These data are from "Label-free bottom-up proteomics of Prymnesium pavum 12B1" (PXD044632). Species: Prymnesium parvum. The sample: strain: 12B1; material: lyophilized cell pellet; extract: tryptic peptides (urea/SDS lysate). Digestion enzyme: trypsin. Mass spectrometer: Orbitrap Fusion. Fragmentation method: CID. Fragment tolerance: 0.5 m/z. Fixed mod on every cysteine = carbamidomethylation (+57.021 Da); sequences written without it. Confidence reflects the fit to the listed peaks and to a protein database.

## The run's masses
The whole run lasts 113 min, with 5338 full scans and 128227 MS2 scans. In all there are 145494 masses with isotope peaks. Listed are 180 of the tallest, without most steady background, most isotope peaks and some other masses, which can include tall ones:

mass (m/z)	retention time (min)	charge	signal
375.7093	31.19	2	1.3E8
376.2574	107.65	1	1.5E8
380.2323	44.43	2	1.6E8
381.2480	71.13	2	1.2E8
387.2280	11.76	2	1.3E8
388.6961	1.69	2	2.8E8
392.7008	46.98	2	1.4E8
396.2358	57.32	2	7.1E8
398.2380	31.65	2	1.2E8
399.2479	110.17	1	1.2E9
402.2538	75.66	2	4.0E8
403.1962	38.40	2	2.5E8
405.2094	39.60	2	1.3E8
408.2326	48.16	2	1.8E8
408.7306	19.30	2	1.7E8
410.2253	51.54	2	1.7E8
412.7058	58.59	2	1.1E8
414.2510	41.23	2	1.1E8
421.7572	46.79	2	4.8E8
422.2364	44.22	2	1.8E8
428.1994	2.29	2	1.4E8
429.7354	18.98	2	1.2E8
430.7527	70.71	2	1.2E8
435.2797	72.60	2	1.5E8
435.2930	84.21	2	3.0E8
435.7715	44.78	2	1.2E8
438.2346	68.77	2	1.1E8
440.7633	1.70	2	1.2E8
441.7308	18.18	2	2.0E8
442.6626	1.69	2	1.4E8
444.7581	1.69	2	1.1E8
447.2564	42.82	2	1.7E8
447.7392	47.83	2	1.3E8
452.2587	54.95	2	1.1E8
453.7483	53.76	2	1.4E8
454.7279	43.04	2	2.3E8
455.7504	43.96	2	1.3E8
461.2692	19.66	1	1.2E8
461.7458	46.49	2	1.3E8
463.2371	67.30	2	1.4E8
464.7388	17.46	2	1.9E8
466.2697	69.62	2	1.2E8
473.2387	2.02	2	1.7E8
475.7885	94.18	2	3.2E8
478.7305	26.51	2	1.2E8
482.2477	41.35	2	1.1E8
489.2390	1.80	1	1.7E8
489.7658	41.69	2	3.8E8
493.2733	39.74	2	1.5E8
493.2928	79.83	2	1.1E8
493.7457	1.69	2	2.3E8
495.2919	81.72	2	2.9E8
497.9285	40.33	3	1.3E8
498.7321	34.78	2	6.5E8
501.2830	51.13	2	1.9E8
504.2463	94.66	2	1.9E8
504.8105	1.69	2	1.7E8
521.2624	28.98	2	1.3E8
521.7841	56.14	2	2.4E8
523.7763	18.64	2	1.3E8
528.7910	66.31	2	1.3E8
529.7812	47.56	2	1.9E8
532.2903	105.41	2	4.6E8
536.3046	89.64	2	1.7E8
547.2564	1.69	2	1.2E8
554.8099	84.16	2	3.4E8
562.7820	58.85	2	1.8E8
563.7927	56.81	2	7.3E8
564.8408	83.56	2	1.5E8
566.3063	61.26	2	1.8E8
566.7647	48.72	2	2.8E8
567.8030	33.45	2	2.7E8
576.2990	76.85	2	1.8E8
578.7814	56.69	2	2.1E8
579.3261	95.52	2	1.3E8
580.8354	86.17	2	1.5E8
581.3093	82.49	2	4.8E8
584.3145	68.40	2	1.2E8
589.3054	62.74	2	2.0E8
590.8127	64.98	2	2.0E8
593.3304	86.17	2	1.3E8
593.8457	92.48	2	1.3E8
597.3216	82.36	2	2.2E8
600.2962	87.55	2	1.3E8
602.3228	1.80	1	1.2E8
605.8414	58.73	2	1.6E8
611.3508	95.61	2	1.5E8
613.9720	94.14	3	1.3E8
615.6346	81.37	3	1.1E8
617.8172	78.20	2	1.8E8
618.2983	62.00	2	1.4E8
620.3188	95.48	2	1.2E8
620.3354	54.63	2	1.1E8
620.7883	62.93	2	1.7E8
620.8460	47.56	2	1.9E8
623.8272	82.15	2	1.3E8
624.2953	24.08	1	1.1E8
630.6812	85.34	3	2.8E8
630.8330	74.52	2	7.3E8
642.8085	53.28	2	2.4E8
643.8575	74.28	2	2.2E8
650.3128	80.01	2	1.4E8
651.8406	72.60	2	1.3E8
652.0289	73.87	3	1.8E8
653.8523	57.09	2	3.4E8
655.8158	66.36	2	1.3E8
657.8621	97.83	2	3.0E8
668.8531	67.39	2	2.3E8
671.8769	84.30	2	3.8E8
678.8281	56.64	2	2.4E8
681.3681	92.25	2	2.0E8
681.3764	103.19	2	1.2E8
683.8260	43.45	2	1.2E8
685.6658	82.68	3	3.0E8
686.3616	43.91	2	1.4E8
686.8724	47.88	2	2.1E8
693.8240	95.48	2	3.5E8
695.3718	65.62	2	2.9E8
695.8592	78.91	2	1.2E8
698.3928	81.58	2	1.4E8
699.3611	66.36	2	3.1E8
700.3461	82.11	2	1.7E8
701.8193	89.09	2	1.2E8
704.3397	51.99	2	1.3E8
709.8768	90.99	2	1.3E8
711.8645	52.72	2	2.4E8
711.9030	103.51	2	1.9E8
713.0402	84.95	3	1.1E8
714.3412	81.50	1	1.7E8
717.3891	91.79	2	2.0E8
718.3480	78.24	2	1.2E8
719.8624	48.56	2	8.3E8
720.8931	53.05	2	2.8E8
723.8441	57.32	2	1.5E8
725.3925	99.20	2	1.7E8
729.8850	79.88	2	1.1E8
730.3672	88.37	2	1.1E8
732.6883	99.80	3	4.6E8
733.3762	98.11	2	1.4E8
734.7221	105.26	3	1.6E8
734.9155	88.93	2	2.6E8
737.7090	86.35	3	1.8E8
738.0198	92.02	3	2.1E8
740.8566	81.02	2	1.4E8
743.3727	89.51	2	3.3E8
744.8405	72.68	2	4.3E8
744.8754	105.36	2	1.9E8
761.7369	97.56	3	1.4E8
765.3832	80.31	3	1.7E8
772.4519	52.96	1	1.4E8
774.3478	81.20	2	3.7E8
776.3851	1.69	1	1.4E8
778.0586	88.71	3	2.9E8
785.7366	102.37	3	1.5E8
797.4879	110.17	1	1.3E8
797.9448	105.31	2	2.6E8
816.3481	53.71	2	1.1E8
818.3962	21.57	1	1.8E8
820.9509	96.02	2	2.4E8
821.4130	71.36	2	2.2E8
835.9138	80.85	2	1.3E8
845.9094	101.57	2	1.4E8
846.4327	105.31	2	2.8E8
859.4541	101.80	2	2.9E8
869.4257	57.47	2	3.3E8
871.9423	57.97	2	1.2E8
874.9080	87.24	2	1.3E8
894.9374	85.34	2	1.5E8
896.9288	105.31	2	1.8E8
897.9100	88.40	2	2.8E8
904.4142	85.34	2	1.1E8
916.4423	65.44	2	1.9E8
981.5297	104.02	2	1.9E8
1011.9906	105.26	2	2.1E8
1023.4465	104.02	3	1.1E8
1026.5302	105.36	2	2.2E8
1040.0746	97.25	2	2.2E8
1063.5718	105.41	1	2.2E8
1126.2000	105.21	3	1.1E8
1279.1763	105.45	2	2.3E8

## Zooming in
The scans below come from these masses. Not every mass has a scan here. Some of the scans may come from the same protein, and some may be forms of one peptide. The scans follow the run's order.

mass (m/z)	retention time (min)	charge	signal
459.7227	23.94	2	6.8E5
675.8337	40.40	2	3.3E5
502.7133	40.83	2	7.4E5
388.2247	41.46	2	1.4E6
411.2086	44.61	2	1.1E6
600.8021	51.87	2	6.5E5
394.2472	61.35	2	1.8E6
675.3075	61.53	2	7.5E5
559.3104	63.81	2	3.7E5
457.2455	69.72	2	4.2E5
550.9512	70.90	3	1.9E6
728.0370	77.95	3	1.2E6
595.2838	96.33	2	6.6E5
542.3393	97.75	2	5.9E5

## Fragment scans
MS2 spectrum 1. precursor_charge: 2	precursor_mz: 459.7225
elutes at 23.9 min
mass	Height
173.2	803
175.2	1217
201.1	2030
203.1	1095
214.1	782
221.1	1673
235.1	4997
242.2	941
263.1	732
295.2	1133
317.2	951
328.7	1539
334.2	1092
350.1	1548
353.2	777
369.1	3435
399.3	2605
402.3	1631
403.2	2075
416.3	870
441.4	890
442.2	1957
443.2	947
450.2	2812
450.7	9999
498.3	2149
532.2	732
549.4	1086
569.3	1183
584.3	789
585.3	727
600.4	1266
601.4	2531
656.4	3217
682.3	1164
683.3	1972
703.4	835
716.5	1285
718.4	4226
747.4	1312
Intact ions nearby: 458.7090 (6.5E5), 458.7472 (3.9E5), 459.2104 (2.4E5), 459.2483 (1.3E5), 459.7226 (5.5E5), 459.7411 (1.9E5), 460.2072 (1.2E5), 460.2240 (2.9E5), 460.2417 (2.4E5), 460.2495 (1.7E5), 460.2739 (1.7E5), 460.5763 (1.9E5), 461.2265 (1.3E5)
Proposed peptide: DFSAVSHR
Assignment confidence: secure, 99%
Not ruled out: -
Assigned peaks: y1 (175.2) | a2 (235.1) | b2 (263.1) | y2-NH3 (295.2) | y6^2 (328.7) | b3 (350.1) | y3 (399.3) | y7^2 (402.3) | b4-H2O (403.2) | prec-H2O^2 (450.7) | y4 (498.3) | y5 (569.3) | y6 (656.4)

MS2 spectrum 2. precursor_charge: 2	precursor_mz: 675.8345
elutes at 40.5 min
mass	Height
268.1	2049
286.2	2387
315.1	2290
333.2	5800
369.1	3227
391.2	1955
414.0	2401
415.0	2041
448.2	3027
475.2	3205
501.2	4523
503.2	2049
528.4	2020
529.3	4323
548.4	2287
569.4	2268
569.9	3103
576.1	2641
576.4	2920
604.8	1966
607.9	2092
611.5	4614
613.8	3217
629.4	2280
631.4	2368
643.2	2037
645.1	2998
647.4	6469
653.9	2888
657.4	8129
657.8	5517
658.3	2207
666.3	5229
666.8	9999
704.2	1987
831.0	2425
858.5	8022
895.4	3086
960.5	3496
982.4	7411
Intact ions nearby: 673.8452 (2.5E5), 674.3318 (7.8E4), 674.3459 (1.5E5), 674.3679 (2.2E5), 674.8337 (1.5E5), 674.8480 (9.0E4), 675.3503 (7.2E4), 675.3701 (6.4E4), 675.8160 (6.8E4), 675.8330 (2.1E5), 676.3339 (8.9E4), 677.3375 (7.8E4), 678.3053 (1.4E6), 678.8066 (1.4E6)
Proposed peptide: AALLSTM(+15.99)AGQSER
Assignment confidence: secure, 99%
Not ruled out: -
Assigned peaks: y2-H2O (286.2) | b4 (369.1) | y3 (391.2) | y8^2 (448.2) | y10^2 (548.4) | y5 (576.4) | y11^2 (604.8) | y6-H2O (629.4) | y12-H2O^2 (631.4) | y6 (647.4) | prec-H2O^2 (666.8) | b7 (704.2) | y8 (895.4) | b10 (960.5) | y9 (982.4)

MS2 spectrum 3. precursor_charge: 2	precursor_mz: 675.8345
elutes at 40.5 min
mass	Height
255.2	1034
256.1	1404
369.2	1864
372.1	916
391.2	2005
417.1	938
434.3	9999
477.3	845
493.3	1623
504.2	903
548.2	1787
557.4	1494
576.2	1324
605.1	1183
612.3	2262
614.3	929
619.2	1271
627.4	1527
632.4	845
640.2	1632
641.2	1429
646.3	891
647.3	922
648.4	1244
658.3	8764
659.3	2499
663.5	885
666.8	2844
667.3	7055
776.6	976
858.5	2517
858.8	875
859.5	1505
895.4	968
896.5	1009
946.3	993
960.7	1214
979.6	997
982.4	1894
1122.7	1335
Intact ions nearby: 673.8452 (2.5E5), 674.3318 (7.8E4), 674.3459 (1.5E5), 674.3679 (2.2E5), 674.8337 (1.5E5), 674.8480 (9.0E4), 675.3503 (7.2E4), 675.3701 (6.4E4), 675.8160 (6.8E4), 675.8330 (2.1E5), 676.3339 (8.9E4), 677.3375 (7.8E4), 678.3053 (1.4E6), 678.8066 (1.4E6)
The same precursor as scan 2 and at about the same time. Recurring here: that scan's b4, y3, y5, y6, y8, y9 and y10^2.
Proposed peptide: AALLSTM(+15.99)AGQSER
Assignment confidence: secure, 99%
Not ruled out: -
Assigned peaks: b3 (256.1) | b4 (369.2) | y3 (391.2) | y10^2 (548.2) | b6 (557.4) | y5 (576.2) | y12^2 (640.2) | y6 (647.3) | prec-H2O^2 (666.8) | y8 (895.4) | y9 (982.4)

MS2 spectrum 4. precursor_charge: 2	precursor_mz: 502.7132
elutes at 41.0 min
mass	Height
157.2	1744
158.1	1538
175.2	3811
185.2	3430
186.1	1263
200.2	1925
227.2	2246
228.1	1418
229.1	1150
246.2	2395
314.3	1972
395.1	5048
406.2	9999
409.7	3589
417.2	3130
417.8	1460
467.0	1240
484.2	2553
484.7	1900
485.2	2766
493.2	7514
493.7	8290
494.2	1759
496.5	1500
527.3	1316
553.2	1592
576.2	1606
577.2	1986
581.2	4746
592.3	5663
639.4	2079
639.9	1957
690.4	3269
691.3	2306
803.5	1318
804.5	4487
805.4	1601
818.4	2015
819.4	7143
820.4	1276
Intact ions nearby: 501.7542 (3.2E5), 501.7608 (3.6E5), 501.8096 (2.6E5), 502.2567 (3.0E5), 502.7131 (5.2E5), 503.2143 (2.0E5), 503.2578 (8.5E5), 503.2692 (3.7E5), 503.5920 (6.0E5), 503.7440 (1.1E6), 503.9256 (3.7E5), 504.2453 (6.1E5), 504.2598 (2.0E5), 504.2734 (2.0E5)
Proposed peptide: EGPEWCAR
Assignment confidence: secure, 99%
Not ruled out: -
Assigned peaks: y1-H2O (157.2) | y1 (175.2) | y2 (246.2) | b4-H2O (395.1) | y3 (406.2) | y6^2 (409.7) | prec-H2O^2 (493.7) | b5-H2O (581.2) | y4 (592.3) | y6 (818.4)

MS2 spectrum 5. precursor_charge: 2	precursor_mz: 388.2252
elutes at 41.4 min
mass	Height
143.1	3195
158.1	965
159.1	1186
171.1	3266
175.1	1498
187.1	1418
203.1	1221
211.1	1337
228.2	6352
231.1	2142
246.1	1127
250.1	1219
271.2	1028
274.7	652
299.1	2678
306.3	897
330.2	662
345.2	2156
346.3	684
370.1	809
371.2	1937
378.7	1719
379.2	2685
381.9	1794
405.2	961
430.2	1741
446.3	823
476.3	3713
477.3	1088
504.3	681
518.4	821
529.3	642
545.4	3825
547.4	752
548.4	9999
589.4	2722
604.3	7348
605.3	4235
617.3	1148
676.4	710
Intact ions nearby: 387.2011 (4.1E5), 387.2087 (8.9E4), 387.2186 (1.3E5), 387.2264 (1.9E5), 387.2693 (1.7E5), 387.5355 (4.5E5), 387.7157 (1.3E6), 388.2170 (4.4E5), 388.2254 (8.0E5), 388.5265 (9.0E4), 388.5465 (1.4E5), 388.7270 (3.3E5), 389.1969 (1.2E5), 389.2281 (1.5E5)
Proposed peptide: VMVSALR
Assignment confidence: uncertain, 60%
Not ruled out: VSALVMR (outside chance, 20%)
More than one sequence is compatible with the scan.
Assigned peaks under the best match: y1-NH3 (158.1) | y1 (175.1) | a2 (203.1) | b2 (231.1) | y2-NH3 (271.2) | b3 (330.2) | prec-H2O^2 (379.2) | y4 (446.3) | y5 (545.4) | y6 (676.4)

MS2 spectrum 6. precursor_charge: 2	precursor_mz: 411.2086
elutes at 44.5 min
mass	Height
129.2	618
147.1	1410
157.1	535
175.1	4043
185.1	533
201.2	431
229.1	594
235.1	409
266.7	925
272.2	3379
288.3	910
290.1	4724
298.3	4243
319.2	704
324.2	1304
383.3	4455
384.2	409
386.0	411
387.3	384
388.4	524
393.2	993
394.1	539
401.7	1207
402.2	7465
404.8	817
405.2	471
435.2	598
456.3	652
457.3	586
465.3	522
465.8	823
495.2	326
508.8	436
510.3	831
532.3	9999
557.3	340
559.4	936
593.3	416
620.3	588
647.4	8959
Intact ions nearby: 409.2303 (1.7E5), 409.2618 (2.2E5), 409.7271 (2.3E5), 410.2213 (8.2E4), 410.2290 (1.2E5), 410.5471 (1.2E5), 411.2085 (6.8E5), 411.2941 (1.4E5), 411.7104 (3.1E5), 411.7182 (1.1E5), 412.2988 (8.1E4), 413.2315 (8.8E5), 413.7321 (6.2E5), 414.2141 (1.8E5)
Proposed peptide: SSDPFIR
Assignment confidence: probable, 85%
Not ruled out: -
Assigned peaks: a2 (147.1) | y1 or b2 (175.1) | y4^2 (266.7) | b3-H2O (272.2) | y2 (288.3) | b3 (290.1) | y5^2 (324.2) | b4 (387.3) | prec-H2O^2 (402.2) | y3 (435.2) | y4 (532.3) | y5 (647.4)

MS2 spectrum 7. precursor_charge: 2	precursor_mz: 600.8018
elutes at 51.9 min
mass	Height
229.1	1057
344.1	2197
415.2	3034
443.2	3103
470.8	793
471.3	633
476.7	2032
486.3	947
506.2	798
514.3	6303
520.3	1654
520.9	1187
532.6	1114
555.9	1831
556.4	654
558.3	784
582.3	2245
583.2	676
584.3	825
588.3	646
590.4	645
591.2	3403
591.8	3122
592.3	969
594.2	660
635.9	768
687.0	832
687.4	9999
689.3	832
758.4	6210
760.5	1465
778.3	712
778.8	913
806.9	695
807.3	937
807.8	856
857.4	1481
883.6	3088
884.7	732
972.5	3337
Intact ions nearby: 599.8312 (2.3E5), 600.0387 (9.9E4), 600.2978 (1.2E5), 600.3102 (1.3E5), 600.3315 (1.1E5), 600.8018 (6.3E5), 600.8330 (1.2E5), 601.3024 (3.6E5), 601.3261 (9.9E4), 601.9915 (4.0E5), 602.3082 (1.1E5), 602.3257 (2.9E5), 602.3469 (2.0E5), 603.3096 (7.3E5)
Proposed peptide: VEDVAPNMAVR
Assignment confidence: secure, 99%
Not ruled out: -
Assigned peaks: b2 (229.1) | b3 (344.1) | a4 (415.2) | b4 (443.2) | a5 (486.3) | b5 (514.3) | y5 (590.4) | prec-H2O^2 (591.8) | y6 (687.4) | y7 (758.4) | y8 (857.4) | y9 (972.5)

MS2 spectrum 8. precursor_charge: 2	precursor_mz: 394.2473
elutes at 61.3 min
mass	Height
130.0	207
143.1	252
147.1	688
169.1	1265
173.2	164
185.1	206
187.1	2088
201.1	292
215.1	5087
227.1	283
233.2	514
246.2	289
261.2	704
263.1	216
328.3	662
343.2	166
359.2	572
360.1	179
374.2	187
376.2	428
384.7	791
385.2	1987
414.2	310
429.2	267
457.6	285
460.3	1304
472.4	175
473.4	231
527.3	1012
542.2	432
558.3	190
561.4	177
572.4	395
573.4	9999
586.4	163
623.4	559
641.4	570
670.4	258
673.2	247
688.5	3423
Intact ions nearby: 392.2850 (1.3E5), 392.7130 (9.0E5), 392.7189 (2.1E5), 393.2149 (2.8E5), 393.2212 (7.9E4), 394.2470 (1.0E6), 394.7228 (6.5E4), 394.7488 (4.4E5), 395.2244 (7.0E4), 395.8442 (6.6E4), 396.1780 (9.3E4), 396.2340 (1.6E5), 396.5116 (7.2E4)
Proposed peptide: VDLTLVK
Assignment confidence: secure, 99%
Not ruled out: -
Assigned peaks: y1-NH3 (130.0) | y1 (147.1) | a2 (187.1) | b2 (215.1) | y2 (246.2) | b3 (328.3) | y3 (359.2) | y3 13C (360.1) | prec-H2O^2 (385.2) | b4 (429.2) | y4 (460.3) | b5 (542.2) | y5 (573.4) | b6-H2O (623.4) | b6 (641.4) | y6-H2O (670.4) | y6 (688.5)

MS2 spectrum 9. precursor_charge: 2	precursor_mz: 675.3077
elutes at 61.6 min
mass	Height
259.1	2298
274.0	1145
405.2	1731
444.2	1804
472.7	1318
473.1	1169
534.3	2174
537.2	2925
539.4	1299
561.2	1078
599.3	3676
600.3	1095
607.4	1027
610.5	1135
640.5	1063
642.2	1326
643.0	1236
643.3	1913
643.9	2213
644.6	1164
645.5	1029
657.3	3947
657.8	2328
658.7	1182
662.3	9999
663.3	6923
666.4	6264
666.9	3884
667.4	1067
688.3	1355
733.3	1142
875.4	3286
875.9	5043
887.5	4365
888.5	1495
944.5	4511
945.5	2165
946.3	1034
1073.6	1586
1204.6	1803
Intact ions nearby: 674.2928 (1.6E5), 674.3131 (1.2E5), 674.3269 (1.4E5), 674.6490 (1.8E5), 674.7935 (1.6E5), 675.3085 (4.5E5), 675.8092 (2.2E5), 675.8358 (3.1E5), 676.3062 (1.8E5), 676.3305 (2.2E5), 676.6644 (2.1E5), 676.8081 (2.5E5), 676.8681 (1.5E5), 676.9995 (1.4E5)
Proposed peptide: EFEGPGAGAEMVR
Assignment confidence: secure, 99%
Not ruled out: -
Assigned peaks: b2-H2O (259.1) | y3 (405.2) | y9^2 (444.2) | y10^2 (472.7) | y4 (534.3) | y11^2 (537.2) | b6-H2O (599.3) | b6-H2O 13C (600.3) | y6 (662.3) | prec-H2O^2 (666.4) | b7 (688.3) | y7 (733.3) | y9 (887.5) | y9 13C (888.5) | y10 (944.5) | y10 13C (945.5) | y11 (1073.6)

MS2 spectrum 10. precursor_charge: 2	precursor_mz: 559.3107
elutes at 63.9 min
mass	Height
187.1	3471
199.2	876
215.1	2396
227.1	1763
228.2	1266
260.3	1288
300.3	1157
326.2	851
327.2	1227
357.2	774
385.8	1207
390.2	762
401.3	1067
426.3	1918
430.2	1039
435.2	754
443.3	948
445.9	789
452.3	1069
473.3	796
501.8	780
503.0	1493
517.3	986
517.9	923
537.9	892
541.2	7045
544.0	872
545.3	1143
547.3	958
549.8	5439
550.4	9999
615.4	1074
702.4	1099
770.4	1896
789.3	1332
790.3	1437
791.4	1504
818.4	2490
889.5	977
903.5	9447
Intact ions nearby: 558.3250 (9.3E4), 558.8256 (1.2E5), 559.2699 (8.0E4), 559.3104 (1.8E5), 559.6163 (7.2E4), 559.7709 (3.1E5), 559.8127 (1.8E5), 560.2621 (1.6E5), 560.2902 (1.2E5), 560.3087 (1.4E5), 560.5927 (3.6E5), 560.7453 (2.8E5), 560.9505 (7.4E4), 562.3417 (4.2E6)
Proposed peptide: TLNSSDVLLR
Assignment confidence: secure, 99%
Not ruled out: -
Assigned peaks: a2 (187.1) | b2 (215.1) | y3 (401.3) | y8^2 (452.3) | prec-H2O^2 (550.4) | y5 (615.4) | y6 (702.4) | y7 (789.3) | y8 (903.5)

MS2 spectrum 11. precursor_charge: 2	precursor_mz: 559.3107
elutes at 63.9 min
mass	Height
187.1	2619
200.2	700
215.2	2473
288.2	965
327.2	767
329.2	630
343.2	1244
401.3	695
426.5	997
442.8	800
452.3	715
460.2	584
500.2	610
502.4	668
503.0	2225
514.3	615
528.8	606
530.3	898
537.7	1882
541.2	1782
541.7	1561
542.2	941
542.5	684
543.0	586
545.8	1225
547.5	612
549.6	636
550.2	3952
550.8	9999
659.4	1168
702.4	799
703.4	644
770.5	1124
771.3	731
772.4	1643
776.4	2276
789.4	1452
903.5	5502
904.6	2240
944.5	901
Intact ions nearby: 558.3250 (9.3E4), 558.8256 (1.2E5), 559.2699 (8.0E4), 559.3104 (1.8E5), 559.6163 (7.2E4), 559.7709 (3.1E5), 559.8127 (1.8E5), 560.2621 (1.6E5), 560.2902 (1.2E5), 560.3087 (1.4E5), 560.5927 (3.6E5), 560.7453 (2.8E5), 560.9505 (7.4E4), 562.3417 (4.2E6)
Same precursor as scan 10 and at about the same time. Shared peaks include scan 10's b2, y3, y6, y7, y8 and y8^2.
Proposed peptide: TLNSSDVLLR
Assignment confidence: secure, 99%
Not ruled out: -
Assigned peaks: a2 (187.1) | b2 (215.2) | y2 (288.2) | b3 (329.2) | y3 (401.3) | y8^2 (452.3) | prec-H2O^2 (550.2) | y6 (702.4) | y7-NH3 (772.4) | y7 (789.4) | y8 (903.5) | y8 13C (904.6)

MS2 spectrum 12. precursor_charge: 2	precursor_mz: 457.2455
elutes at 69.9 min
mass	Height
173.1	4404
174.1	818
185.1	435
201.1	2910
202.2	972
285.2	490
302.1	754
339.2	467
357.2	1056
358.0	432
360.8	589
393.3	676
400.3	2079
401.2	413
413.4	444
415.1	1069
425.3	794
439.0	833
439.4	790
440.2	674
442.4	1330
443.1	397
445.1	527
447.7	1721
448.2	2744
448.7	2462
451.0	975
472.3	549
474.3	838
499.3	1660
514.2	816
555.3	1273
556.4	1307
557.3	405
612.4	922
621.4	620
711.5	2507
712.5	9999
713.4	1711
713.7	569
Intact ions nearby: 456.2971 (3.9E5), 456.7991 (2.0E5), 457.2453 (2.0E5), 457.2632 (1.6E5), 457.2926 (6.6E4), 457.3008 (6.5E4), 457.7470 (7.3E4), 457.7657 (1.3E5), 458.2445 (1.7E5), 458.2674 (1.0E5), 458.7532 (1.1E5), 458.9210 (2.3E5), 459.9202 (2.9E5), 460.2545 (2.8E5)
Proposed peptide: WDIVGAPR
Assignment confidence: probable, 90%
Not ruled out: -
Assigned peaks: b2 (302.1) | y4 (400.3) | y4 13C (401.2) | b3 (415.1) | prec-H2O^2 (448.2) | y5 (499.3) | b4 (514.2) | y6 (612.4)

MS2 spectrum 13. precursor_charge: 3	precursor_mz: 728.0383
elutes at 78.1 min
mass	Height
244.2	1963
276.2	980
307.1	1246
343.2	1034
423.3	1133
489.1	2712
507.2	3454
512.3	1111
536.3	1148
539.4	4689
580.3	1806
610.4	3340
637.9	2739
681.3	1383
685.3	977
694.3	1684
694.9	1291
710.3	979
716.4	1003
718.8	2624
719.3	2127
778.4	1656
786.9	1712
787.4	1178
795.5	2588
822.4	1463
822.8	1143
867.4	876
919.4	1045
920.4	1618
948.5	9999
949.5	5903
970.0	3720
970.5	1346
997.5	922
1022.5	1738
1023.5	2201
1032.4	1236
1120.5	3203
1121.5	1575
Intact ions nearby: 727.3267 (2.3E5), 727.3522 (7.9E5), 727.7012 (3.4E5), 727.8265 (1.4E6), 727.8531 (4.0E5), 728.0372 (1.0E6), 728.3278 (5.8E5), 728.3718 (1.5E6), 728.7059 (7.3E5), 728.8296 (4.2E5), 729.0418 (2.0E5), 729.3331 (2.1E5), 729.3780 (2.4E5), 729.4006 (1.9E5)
Proposed peptide: IGERPSEGGFEDLNAAPVVPK
Assignment confidence: probable, 90%
Not ruled out: -
Assigned peaks: y2 (244.2) | y3 (343.2) | b10-H2O^2 or b10-NH3^2 (507.2) | y10^2 (512.3) | b5-NH3 (536.3) | y5 (539.4) | b11^2 (580.3) | y6 (610.4) | b12^2 (637.9) | y7 (681.3) | b13-H2O^2 (685.3) | b13^2 (694.3) | y8-NH3 or b15-NH3^2 (778.4) | b15^2 (786.9) | y8 (795.5) | b16^2 (822.4) | b18^2 (920.4) | b19^2 (970.0) | y19-H2O^2 (997.5) | y10 (1023.5)

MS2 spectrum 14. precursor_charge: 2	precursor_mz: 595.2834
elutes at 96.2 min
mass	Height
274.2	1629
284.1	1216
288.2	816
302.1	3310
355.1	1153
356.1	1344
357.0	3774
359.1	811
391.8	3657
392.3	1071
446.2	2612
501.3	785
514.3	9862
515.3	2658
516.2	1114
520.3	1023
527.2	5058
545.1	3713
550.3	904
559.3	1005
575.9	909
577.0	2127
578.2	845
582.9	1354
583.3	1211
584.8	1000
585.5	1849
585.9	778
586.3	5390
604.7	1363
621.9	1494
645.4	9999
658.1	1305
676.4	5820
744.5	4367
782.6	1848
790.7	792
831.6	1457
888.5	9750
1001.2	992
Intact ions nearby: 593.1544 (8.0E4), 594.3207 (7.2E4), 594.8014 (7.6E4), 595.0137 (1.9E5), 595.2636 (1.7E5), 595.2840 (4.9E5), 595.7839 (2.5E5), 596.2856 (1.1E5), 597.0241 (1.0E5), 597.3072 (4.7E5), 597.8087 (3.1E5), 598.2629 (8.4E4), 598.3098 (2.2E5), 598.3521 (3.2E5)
Proposed peptide: DWGSVMPELR
Assignment confidence: secure, 99%
Not ruled out: -
Assigned peaks: a2 (274.2) | b2-H2O (284.1) | y2 (288.2) | b2 (302.1) | b3 (359.1) | b4 (446.2) | y4 (514.3) | y4 13C (515.3) | b5-H2O (527.2) | b5 (545.1) | prec-H2O^2 (586.3) | y5 (645.4) | b6 (676.4) | y6 (744.5) | y7 (831.6) | y8 (888.5)

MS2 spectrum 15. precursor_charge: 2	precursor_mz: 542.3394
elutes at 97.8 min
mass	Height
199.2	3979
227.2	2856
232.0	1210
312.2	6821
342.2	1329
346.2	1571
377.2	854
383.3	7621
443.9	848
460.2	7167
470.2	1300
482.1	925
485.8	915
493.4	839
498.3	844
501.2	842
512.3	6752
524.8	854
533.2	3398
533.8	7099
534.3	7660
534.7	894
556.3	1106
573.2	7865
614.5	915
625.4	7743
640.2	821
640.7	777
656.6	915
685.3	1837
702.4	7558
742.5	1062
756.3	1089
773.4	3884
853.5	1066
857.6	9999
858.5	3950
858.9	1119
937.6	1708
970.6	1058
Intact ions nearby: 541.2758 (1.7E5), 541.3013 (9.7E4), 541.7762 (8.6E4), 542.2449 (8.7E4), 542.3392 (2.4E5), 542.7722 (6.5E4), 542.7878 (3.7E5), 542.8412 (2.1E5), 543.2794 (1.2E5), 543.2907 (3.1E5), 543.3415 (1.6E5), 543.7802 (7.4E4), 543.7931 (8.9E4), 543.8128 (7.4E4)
Proposed peptide: ILDGALQLLK
Assignment confidence: secure, 98%
Not ruled out: -
Assigned peaks: a2 (199.2) | b2 (227.2) | b3 (342.2) | b5 (470.2) | y9^2 (485.8) | y4 (501.2) | prec-H2O^2 (533.8) | prec-NH3^2 (534.3) | y5 (614.5) | y6 (685.3) | y7 (742.5) | y8 (857.6) | y8 13C (858.5) | b9 (937.6) | y9 (970.6)

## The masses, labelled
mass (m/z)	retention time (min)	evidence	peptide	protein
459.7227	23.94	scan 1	DFSAVSHR	Uncharacterized protein (A0AB34IXH0)
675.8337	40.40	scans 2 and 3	AALLSTM(+15.99)AGQSER	3-deoxy-7-phosphoheptulonate synthase (A0AB34J583)
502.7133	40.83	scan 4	EGPEWCAR	C2 domain-containing protein (A0AB34J675)
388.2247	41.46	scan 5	VMVSALR (uncertain)	-
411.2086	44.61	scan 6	SSDPFIR	C2 domain-containing protein (A0AB34J675)
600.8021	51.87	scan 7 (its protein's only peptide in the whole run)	VEDVAPNMAVR	ParB/Sulfiredoxin domain-containing protein (A0AB34J6W7) (rests on one peptide)
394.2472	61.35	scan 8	VDLTLVK	C2 domain-containing protein (A0AB34J675)
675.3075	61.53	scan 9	EFEGPGAGAEMVR	C2 domain-containing protein (A0AB34J675)
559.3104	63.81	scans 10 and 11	TLNSSDVLLR	PKZILLA-1
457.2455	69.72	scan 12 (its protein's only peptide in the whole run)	WDIVGAPR	Bacterial bifunctional deaminase-reductase C-terminal domain-containing protein (A0AB34K688) (rests on one peptide)
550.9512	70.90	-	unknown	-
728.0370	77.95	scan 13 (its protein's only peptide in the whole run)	IGERPSEGGFEDLNAAPVVPK	Non-haem dioxygenase N-terminal domain-containing protein (A0AB34JQS0) (rests on one peptide)
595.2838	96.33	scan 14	DWGSVMPELR	C2 domain-containing protein (A0AB34J675)
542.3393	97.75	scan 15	ILDGALQLLK	PKZILLA-1

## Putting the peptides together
- Scans 4, 6, 8, 9 and 14: 5 peptides of C2 domain-containing protein (AB1Y20_005432, A0AB34J675). These scans cover residues 12-18, 36-42, 316-325, 501-508 and 543-555 of its 588 residues.
- Scans 10, 11 and 15: 2 peptides of PKZILLA-1 giant polyketide synthase (PKZILLA-1, A0AB34IYJ6). These scans cover residues 36600-36609 and 39825-39834 of its 45212 residues.